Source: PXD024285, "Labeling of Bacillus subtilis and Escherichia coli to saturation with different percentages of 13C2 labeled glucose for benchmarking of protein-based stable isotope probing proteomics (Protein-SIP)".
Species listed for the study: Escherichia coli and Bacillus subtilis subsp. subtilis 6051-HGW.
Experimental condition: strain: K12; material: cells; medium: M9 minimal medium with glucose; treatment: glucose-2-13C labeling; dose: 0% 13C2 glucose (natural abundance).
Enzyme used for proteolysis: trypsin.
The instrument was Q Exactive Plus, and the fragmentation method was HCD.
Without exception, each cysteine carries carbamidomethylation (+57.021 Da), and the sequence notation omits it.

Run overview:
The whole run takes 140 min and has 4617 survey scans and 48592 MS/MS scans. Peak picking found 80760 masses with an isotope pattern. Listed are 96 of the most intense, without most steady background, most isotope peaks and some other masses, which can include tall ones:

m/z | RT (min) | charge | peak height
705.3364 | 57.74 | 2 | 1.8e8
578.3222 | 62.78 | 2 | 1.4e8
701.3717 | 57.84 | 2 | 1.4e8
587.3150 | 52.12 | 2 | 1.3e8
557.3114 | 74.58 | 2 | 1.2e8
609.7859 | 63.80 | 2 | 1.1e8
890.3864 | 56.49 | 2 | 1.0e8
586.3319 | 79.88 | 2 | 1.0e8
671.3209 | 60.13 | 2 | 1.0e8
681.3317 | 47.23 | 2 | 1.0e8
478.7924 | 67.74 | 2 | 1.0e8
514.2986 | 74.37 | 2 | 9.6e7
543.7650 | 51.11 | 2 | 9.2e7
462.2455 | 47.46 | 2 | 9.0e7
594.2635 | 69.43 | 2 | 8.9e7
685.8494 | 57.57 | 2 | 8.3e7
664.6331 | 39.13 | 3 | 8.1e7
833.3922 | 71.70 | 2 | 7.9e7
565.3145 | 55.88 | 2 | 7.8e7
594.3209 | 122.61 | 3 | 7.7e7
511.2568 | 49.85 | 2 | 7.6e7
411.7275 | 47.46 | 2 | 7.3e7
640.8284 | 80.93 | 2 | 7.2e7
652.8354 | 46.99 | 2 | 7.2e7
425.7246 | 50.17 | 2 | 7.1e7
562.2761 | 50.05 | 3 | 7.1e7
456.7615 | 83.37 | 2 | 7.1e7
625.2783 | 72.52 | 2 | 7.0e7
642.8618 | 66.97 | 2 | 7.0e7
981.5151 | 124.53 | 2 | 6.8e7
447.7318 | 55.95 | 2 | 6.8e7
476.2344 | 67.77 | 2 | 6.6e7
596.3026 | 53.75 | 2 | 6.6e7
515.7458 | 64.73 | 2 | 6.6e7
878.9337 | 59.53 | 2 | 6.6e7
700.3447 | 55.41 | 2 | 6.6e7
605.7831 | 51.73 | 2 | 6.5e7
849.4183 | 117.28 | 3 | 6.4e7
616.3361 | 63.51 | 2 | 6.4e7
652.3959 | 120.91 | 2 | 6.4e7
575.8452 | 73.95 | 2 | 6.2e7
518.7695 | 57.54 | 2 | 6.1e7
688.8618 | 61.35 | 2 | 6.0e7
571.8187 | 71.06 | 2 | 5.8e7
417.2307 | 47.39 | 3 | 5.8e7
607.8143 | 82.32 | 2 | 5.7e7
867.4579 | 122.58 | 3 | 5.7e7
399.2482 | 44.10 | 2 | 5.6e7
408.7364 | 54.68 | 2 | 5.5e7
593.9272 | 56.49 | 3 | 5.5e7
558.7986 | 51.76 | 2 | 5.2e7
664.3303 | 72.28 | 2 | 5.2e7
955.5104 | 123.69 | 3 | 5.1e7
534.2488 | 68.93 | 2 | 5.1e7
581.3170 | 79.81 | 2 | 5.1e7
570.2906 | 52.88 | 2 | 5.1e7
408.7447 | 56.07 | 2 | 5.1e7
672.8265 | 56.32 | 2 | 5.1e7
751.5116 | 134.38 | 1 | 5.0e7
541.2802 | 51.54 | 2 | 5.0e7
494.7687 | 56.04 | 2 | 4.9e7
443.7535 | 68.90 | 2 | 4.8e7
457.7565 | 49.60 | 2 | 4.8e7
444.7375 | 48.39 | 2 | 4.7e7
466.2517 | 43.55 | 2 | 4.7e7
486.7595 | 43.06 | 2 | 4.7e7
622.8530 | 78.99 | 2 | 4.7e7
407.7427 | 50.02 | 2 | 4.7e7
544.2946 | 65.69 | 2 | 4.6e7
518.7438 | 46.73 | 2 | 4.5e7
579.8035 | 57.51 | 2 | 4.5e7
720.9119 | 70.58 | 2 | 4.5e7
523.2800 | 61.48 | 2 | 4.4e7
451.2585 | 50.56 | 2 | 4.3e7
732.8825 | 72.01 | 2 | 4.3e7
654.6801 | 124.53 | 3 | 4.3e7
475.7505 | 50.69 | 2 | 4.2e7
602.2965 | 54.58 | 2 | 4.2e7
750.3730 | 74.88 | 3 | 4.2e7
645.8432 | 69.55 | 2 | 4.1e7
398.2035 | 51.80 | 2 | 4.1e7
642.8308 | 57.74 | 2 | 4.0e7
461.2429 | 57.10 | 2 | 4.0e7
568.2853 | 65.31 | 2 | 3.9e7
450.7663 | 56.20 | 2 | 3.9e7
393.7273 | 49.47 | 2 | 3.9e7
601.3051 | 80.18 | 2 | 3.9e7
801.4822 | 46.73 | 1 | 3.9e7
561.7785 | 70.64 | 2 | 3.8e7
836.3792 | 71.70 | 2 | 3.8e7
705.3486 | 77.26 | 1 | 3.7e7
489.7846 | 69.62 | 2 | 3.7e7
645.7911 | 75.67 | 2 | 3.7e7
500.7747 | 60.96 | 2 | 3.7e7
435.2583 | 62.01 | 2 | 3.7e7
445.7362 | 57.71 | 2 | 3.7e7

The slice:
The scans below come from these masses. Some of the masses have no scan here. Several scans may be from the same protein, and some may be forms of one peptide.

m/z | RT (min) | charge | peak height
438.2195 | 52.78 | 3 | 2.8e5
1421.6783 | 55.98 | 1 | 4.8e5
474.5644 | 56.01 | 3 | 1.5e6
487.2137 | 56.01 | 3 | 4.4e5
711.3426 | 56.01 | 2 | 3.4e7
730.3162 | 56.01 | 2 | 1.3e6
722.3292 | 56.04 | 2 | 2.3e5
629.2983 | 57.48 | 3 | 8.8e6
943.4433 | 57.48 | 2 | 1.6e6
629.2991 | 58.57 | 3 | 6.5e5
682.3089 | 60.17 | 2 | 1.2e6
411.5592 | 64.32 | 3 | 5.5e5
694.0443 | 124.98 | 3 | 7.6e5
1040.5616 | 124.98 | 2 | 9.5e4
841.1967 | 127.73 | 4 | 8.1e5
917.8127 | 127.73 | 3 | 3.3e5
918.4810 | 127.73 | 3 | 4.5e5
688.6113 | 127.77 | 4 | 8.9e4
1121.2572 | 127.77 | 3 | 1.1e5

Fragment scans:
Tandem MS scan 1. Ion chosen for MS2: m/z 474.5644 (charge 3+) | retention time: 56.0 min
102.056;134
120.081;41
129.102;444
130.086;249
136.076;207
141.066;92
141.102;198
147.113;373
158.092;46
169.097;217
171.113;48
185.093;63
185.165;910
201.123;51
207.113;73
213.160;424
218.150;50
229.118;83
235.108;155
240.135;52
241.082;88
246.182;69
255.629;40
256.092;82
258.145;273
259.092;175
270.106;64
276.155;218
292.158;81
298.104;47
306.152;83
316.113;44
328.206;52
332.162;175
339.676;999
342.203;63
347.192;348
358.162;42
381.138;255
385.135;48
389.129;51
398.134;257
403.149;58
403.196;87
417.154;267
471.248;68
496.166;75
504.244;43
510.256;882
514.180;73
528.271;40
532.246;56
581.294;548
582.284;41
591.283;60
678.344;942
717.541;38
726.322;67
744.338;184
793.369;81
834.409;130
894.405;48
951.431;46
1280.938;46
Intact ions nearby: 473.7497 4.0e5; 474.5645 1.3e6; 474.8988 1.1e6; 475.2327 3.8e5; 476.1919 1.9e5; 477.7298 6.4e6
Peptide: LVEEGTDPAYAEK - near certain
Identified fragments:
y1 +K: 147.113
y2 +E: 276.155
y3 +A: 347.192
y4 +Y: 510.256
y4²⁺: 255.629
y5 +A: 581.294
y6 +P: 678.344
y6²⁺: 339.676
y7 +D: 793.369
y9 +GT: 951.431
b2 +LV: 213.160
b3 +E: 342.203
b4 +E: 471.248
b5 +G: 528.271
b7 +TD: 744.338
y1-H2O: 129.102
y1-NH3: 130.086
y2-H2O: 258.145
b7-H2O: 726.322
a2: 185.165
int(PA-CO): 141.102
int(PA): 169.097
int(VE-CO): 201.123
int(AY-CO): 207.113
int(VE): 229.118
int(AY): 235.108
int(EE-H2O): 241.082
int(EE): 259.092
int(EEG-H2O): 298.104
int(EEG): 316.113
int(PAY): 332.162
int(VEE): 358.162
int(EGTD): 403.149
int(PAYA): 403.196
immonium E: 102.056
immonium Y: 136.076

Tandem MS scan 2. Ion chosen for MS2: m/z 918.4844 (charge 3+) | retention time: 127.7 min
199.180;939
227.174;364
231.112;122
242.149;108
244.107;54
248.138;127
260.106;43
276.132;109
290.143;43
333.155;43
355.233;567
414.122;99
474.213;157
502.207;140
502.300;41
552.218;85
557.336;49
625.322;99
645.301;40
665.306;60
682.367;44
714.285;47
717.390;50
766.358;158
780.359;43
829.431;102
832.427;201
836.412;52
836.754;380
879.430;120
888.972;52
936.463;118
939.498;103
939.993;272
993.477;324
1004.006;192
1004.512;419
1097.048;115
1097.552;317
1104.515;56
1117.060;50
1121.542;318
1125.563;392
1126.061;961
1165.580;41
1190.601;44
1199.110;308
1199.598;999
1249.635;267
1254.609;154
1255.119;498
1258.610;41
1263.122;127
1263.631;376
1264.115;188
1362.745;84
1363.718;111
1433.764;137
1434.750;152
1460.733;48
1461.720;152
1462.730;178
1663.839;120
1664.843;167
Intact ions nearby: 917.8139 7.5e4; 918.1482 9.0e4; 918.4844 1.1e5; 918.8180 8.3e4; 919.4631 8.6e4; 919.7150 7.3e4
Peptide: LIQFGWETITEALKQGGITLMMDR picked at isotope +2 - near certain
Identified fragments:
y2 +DR: 290.143
y4 +MM: 552.218
y5 +L: 665.306
y5²⁺: 333.155
y6 +T: 766.358
y7 +I: 879.430
y8 +G: 936.463
y9 +G: 993.477
y10 +Q: 1121.542
y11 +K: 1249.635
y11²⁺: 625.322
y12 +L: 1362.745
y13 +A: 1433.764
y13²⁺: 717.390
y15 +TE: 1663.839
y15²⁺: 832.427
y16²⁺ +I: 888.972
y17²⁺ +T: 939.498
y18²⁺ +E: 1004.006
y19²⁺ +W: 1097.048
y20²⁺ +G: 1125.563
y21²⁺ +F: 1199.110
y22²⁺ +Q: 1263.122
b2 +LI: 227.174
b3 +Q: 355.233
b4 +F: 502.300
y10-NH3: 1104.515
y20-NH3²⁺: 1117.060
y21-NH3²⁺: 1190.601
y22-NH3²⁺: 1254.609
a2: 199.180
int(IQ): 242.149
int(GW): 244.107
int(QF-CO): 248.138
int(QF): 276.132
y17²⁺+i: 939.993
y18²⁺+i: 1004.512
y19²⁺+i: 1097.552
y20²⁺+i: 1126.061
y22-NH3²⁺+i: 1255.119
y22²⁺+i: 1263.631
y15+i: 1664.843

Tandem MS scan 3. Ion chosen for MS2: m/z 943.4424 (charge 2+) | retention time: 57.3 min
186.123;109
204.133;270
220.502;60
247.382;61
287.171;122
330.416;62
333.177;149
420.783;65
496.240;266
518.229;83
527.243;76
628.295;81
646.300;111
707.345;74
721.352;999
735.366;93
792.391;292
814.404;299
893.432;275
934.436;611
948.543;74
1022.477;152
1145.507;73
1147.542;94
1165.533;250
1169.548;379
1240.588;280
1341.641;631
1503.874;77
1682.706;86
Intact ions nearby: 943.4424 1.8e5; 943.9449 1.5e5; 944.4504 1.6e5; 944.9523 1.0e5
Peptide: EETGKTAFETAPQYEGK - near certain
Identified fragments:
y2 +GK: 204.133
y3 +E: 333.177
y4 +Y: 496.240
y6 +PQ: 721.352
y7 +A: 792.391
y8 +T: 893.432
y9 +E: 1022.477
y10 +F: 1169.548
y11 +A: 1240.588
y12 +T: 1341.641
y13²⁺ +K: 735.366
y15²⁺ +TG: 814.404
b6: 646.300
b11: 1165.533
y2-H2O: 186.123
b5-H2O: 527.243
b6-H2O: 628.295
b11-H2O: 1147.542
p-H2O²⁺: 934.436
int(TGK): 287.171

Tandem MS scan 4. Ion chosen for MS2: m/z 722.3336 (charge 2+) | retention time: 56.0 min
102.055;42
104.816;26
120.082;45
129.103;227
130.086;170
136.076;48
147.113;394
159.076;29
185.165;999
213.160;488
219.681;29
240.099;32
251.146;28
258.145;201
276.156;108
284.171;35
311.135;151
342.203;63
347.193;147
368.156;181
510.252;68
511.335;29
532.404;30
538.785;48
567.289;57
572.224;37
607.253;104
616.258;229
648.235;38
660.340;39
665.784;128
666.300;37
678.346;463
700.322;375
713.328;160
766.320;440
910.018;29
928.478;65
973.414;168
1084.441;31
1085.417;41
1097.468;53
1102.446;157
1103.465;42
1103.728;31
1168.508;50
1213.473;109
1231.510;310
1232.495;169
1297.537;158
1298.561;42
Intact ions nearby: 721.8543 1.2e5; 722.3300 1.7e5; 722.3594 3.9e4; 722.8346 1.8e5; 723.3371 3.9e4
Against scan 1, the neutral mass is about 21.98 Da heavier. Shared peaks include scan 1's b2, b3, y1, y2, y3, y4 and y6. Shifted by that mass: scan 1's b7 to 766.320, y9 to 973.414.
Peptide: LVEEGTDPAYAEK plus a sodium ion in place of a proton (+21.982 Da), site not determined - very likely
Identified fragments:
y1 +K: 147.113
y2 +E: 276.156
y3 +A: 347.193
y4 +Y: 510.252
y6 +PA: 678.346
y9 +GTD(na): 973.414
y10 +E: 1102.446
y11 +E: 1231.510
y11²⁺: 616.258
y12²⁺ +V: 665.784
b2 +LV: 213.160
b3 +E: 342.203
b7: 766.320
b10 +PAY: 1097.468
b11 +A: 1168.508
b12 +E: 1297.537
y1-H2O: 129.103
y1-NH3: 130.086
y2-H2O: 258.145
y6-H2O: 660.340
y10-H2O: 1084.441
y11-H2O²⁺: 607.253
a2: 185.165
p-H2O²⁺: 713.328
int(GT): 159.076
immonium E: 102.055
immonium Y: 136.076

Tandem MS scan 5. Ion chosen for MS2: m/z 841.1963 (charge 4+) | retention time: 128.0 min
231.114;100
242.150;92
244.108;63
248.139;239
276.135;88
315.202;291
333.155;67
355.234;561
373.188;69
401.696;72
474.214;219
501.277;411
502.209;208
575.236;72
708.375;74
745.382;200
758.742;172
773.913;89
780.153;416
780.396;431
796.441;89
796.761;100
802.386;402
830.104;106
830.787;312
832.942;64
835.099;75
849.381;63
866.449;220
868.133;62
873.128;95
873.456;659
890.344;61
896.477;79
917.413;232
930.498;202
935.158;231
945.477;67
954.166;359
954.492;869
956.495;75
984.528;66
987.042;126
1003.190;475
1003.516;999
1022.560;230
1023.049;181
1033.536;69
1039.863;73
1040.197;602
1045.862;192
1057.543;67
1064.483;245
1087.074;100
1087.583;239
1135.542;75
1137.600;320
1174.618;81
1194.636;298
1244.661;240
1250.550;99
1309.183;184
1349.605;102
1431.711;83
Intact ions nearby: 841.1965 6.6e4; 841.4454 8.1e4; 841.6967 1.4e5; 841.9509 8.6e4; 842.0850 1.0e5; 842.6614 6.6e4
Peptide: LIQFGWETITEALKQGGITLMMDRLSNPAK - near certain
Identified fragments:
y3 +PAK: 315.202
y14²⁺: 773.913
y16²⁺ +QG: 866.449
y17²⁺ +K: 930.498
y18²⁺ +L: 987.042
y19²⁺ +A: 1022.560
y20²⁺ +E: 1087.074
y21²⁺ +T: 1137.600
y21³⁺: 758.742
y22³⁺ +I: 796.441
y23²⁺ +T: 1244.661
y23³⁺: 830.104
y24²⁺ +E: 1309.183
y24³⁺: 873.128
y25³⁺ +W: 935.158
y26³⁺ +G: 954.166
y27³⁺ +F: 1003.190
y28³⁺ +Q: 1045.862
b3 +LIQ: 355.234
b18-H2O²⁺: 984.528
int(QFG): 333.155
y26³⁺+i: 954.492
y27³⁺+i: 1003.516
y20²⁺+i: 1087.583

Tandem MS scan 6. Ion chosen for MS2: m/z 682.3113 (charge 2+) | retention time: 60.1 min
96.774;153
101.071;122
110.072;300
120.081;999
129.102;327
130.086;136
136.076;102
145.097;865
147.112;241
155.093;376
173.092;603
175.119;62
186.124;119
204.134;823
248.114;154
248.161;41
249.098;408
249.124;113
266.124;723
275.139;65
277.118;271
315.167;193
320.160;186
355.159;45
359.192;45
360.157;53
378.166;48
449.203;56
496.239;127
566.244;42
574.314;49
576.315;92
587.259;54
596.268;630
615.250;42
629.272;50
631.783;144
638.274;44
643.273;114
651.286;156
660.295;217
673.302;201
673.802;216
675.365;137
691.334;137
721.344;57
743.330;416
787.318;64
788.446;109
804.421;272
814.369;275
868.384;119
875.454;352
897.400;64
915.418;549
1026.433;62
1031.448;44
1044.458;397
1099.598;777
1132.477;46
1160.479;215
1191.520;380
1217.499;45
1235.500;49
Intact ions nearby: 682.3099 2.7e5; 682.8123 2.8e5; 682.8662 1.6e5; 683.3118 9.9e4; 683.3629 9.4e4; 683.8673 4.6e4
Peptide: none found

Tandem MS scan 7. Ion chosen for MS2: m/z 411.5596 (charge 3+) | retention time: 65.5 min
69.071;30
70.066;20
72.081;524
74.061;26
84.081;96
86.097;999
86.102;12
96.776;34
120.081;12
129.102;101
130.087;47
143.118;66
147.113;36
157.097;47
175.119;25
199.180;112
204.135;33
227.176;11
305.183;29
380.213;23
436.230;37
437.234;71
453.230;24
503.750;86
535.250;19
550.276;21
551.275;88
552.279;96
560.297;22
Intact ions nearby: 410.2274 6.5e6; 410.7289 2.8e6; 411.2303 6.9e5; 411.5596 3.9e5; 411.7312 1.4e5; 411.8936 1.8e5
Peptide: LLTWREETGK - near certain
Identified fragments:
y1 +K: 147.113
y1²⁺: 74.061
y2 +G: 204.135
y3 +T: 305.183
y7²⁺: 453.230
y8²⁺ +T: 503.750
y9²⁺ +L: 560.297
b2 +LL: 227.176
y1-H2O: 129.102
y1-NH3: 130.087
a2: 199.180
immonium K-NH3: 84.081
immonium L/I: 86.097

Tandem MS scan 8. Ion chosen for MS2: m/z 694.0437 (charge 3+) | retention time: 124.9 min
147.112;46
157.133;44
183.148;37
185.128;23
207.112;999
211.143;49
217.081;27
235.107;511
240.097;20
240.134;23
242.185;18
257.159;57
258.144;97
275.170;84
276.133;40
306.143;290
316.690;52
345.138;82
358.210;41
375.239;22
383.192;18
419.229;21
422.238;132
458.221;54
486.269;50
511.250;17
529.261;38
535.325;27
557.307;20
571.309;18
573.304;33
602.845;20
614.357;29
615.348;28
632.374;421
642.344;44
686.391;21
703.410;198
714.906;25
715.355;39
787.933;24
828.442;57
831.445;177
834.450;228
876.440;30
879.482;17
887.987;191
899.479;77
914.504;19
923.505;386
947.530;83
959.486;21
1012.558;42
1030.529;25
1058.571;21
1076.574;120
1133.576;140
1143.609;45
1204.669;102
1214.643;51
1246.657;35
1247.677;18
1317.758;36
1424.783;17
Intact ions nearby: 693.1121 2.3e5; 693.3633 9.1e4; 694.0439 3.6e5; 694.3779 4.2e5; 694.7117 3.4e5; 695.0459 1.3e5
Peptide: AYALSEQLKEIMAPLFQK - near certain
Identified fragments:
y1 +K: 147.112
y2 +Q: 275.170
y3 +F: 422.238
y4 +L: 535.325
y5 +P: 632.374
y5²⁺: 316.690
y6 +A: 703.410
y7 +M: 834.450
y8 +I: 947.530
y9 +E: 1076.574
y10 +K: 1204.669
y10²⁺: 602.845
y11 +L: 1317.758
y13²⁺ +EQ: 787.933
y14²⁺ +S: 831.445
y15²⁺ +L: 887.987
y16²⁺ +A: 923.505
b2 +AY: 235.107
b3 +A: 306.143
b4 +L: 419.229
b8: 876.440
b10 +KE: 1133.576
b11 +I: 1246.657
y2-H2O: 257.159
y2-NH3: 258.144
y5-NH3: 615.348
y9-H2O: 1058.571
y15-NH3²⁺: 879.482
y16-H2O²⁺: 914.504
a2: 207.112
int(AL-CO): 157.133
int(PL-CO): 183.148
int(AL): 185.128
int(PL): 211.143
int(SE): 217.081
int(LK): 242.185
int(FQ): 276.133
int(SEQ): 345.138
int(PLF): 358.210
int(LSEQ): 458.221
int(PLFQ): 486.269

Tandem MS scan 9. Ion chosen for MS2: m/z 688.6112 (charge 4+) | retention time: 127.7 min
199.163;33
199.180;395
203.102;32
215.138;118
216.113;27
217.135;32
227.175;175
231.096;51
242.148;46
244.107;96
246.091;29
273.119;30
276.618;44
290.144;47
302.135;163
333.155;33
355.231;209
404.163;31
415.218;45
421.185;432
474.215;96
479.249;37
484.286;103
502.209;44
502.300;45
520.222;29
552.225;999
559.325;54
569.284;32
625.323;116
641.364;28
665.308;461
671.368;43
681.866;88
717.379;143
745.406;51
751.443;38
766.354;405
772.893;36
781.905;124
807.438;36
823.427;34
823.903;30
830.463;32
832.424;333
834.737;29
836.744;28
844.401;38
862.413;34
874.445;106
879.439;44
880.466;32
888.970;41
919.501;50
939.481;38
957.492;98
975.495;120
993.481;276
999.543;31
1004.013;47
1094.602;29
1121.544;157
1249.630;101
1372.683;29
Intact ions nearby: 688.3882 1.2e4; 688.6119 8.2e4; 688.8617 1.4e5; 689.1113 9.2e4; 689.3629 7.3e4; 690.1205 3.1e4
Relative to scan 5, this peptide measures about 610.34 Da lighter. Recurring here: that scan's b3. Shifted by that mass, divided by the ion's charge: that scan's y17²⁺ to 625.323 (y11²⁺ here), y18²⁺ to 681.866 (y12²⁺ here), y19²⁺ to 717.379 (y13²⁺ here), y20²⁺ to 781.905 (y14²⁺ here), y21²⁺ to 832.424 (y15²⁺ here).
Peptide: LIQFGWETITEALKQGGITLMMDR - near certain
Identified fragments:
y2 +DR: 290.144
y3 +M: 421.185
y4 +M: 552.225
y4²⁺: 276.618
y5 +L: 665.308
y5²⁺: 333.155
y6 +T: 766.354
y7 +I: 879.439
y9 +GG: 993.481
y10 +Q: 1121.544
y11 +K: 1249.630
y11²⁺: 625.323
y12²⁺ +L: 681.866
y13²⁺ +A: 717.379
y14²⁺ +E: 781.905
y15²⁺ +T: 832.424
y16²⁺ +I: 888.970
y17²⁺ +T: 939.481
y18²⁺ +E: 1004.013
b2 +LI: 227.175
b3 +Q: 355.231
b4 +F: 502.300
b5 +G: 559.325
b6 +W: 745.406
b7 +E: 874.445
b8 +T: 975.495
y2-NH3: 273.119
y3-NH3: 404.163
y7-NH3: 862.413
y14-H2O²⁺: 772.893
y15-H2O²⁺: 823.427
y15-NH3²⁺: 823.903
y16-NH3²⁺: 880.466
b4-H2O: 484.286
b8-H2O: 957.492
b12-NH3: 1372.683
b14-NH3²⁺: 807.438
a2: 199.180
int(ET-CO): 203.102
int(TI): 215.138
int(GW-CO): 216.113
int(ET): 231.096
int(IQ): 242.148
int(GW): 244.107
int(TEA): 302.135
int(ITEA): 415.218

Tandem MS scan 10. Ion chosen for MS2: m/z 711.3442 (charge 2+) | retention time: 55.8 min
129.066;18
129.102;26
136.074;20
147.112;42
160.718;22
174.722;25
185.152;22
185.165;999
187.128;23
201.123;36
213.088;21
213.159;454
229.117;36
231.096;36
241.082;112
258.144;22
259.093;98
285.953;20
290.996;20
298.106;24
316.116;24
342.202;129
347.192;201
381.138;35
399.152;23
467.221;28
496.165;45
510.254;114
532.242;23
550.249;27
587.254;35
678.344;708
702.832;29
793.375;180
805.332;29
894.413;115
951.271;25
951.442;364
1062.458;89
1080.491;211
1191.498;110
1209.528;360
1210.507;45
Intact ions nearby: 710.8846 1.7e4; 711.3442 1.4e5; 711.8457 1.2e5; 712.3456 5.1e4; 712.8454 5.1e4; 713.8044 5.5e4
Same neutral mass as scan 1, at another charge and at about the same time. The peaks in common include that scan's b2, b3, y1, y3, y4, y6, y7 and y9.
Peptide: LVEEGTDPAYAEK - near certain
Identified fragments:
y1 +K: 147.112
y3 +AE: 347.192
y4 +Y: 510.254
y6 +PA: 678.344
y7 +D: 793.375
y8 +T: 894.413
y9 +G: 951.442
y10 +E: 1080.491
y11 +E: 1209.528
b2 +LV: 213.159
b3 +E: 342.202
y1-H2O: 129.102
y2-H2O: 258.144
y9-H2O²⁺: 467.221
a2: 185.165
p-NH3²⁺: 702.832
int(VE-CO): 201.123
int(DP): 213.088
int(VE): 229.117
int(EE-CO): 231.096
int(EE-H2O): 241.082
int(EE): 259.093
int(EEG-H2O): 298.106
int(EEG): 316.116
int(PAYAE): 532.242
immonium Y: 136.074

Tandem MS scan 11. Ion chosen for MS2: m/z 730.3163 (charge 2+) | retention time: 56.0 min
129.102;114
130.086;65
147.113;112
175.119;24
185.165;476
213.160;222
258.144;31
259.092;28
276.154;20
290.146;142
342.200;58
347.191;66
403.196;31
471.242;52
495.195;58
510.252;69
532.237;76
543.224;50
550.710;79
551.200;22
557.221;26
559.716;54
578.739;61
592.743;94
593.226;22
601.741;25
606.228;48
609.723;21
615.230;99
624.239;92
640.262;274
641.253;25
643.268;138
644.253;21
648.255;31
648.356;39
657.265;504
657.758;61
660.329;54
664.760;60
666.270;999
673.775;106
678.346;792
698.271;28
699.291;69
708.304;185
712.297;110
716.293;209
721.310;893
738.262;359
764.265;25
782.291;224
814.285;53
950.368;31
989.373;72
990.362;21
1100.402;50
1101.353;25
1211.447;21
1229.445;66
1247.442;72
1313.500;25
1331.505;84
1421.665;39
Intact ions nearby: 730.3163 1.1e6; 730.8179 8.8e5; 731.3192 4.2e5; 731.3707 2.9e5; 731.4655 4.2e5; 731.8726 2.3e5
Relative to scan 10, this peptide measures about 37.94 Da heavier. Recurring here: scan 10's b2, b3, y1, y3, y4 and y6. Moved by the same mass: scan 10's y9 to 989.373.
Peptide: LVEEGTDPAYAEK and a calcium ion in place of two protons (+37.947 Da), position not fixed by the fragments - very likely
Identified fragments:
y1 +K: 147.113
y2 +E: 276.154
y3 +A: 347.191
y4 +Y: 510.252
y6 +PA: 678.346
y9 +GTD(ca): 989.373
y9²⁺: 495.195
y10²⁺ +E: 559.716
y11²⁺ +E: 624.239
y12²⁺ +V: 673.775
b2 +LV: 213.160
b3 +E: 342.200
b4 +E: 471.242
b7 +GTD(ca): 782.291
b9 +PA: 950.368
b12 +YAE: 1313.500
y1-H2O: 129.102
y1-NH3: 130.086
y2-H2O: 258.144
y6-H2O: 660.329
y7-NH3: 814.285
y10-H2O: 1100.402
y10-H2O²⁺: 550.710
y10-NH3²⁺: 551.200
y11-H2O: 1229.445
y11-H2O²⁺: 615.230
y12-H2O²⁺: 664.760
b7-H2O: 764.265
a2: 185.165
p-H2O²⁺: 721.310
int(EE): 259.092
int(PAYA): 403.196
int(PAYAE): 532.237

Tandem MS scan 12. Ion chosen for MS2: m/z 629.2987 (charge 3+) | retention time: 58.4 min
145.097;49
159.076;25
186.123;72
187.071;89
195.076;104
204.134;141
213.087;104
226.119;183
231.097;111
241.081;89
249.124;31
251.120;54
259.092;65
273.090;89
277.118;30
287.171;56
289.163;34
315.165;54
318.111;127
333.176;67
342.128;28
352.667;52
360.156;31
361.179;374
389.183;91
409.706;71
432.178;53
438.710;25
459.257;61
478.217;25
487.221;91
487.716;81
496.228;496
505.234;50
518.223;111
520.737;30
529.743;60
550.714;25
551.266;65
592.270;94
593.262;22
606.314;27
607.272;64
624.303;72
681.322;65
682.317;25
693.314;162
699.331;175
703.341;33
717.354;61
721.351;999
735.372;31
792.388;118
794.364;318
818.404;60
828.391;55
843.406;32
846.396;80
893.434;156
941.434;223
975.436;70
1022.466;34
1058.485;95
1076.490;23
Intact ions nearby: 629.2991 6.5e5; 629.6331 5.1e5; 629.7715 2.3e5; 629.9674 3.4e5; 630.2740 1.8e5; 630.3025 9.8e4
Same neutral mass as scan 3, at another charge. Recurring here: scan 3's y2, y3, y6, y7, y8 and y13²⁺.
Peptide: EETGKTAFETAPQYEGK - near certain
Identified fragments:
y2 +GK: 204.134
y3 +E: 333.176
y5 +QY: 624.303
y6 +P: 721.351
y6²⁺: 361.179
y7 +A: 792.388
y8 +T: 893.434
y13²⁺: 735.372
b2 +EE: 259.092
y2-H2O: 186.123
y3-H2O: 315.165
y5-NH3: 607.272
y6-H2O: 703.341
y6-NH3²⁺: 352.667
y8-NH3²⁺: 438.710
b2-H2O: 241.081
b3-H2O: 342.128
b7-H2O: 699.331
b8-H2O: 846.396
b9-H2O: 975.436
b10-H2O: 1076.490
a2: 231.097
int(TG): 159.076
int(PQ): 226.119
int(FE-CO): 249.124
int(FE): 277.118
int(TGK): 287.171
int(PQY): 389.183
int(PQYE): 518.223
Probable second peptide in the scan: DAMFTTSSENR (2+), giving b2 187.071, y2 289.163, b3 318.111, y4 505.234, y5 592.270, y6 693.314, y7 794.364, y8 941.434

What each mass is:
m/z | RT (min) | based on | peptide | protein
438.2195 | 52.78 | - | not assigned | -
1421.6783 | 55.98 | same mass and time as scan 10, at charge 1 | LVEEGTDPAYAEK | ilvC
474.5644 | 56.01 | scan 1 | LVEEGTDPAYAEK | ilvC
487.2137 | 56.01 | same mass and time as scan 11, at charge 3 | LVEEGTDPAYAEK, carrying a calcium ion in place of two protons (+37.947 Da) at an undetermined site | ilvC
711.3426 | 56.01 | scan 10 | LVEEGTDPAYAEK | ilvC
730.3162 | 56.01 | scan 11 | LVEEGTDPAYAEK and a calcium ion in place of two protons (+37.947 Da), position not fixed by the fragments | ilvC
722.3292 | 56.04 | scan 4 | LVEEGTDPAYAEK, carrying a sodium ion in place of a proton (+21.982 Da) at an undetermined site | ilvC
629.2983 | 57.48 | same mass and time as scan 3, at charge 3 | EETGKTAFETAPQYEGK | ilvC
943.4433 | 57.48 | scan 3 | EETGKTAFETAPQYEGK | ilvC
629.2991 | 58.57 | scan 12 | EETGKTAFETAPQYEGK | ilvC
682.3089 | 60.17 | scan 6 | not assigned | -
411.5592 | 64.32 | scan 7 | LLTWREETGK | ilvC
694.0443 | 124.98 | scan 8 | AYALSEQLKEIMAPLFQK | ilvC
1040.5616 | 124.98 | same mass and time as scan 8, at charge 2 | AYALSEQLKEIMAPLFQK | ilvC
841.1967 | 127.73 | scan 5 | LIQFGWETITEALKQGGITLMMDRLSNPAK | ilvC
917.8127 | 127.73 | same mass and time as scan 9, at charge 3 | LIQFGWETITEALKQGGITLMMDR | ilvC
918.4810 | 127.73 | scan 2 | LIQFGWETITEALKQGGITLMMDR picked at isotope +2 | ilvC
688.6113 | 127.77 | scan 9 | LIQFGWETITEALKQGGITLMMDR | ilvC
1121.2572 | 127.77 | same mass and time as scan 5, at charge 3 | LIQFGWETITEALKQGGITLMMDRLSNPAK | ilvC

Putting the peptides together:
- Scans 1, 2, 3, 4, 5, 7, 8, 9, 10, 11 and 12: 6 peptides of Ketol-acid reductoisomerase (NADP(+)) (ilvC, P05793). These scans cover residues 240-282, 285-302 and 327-348 of its 491 residues.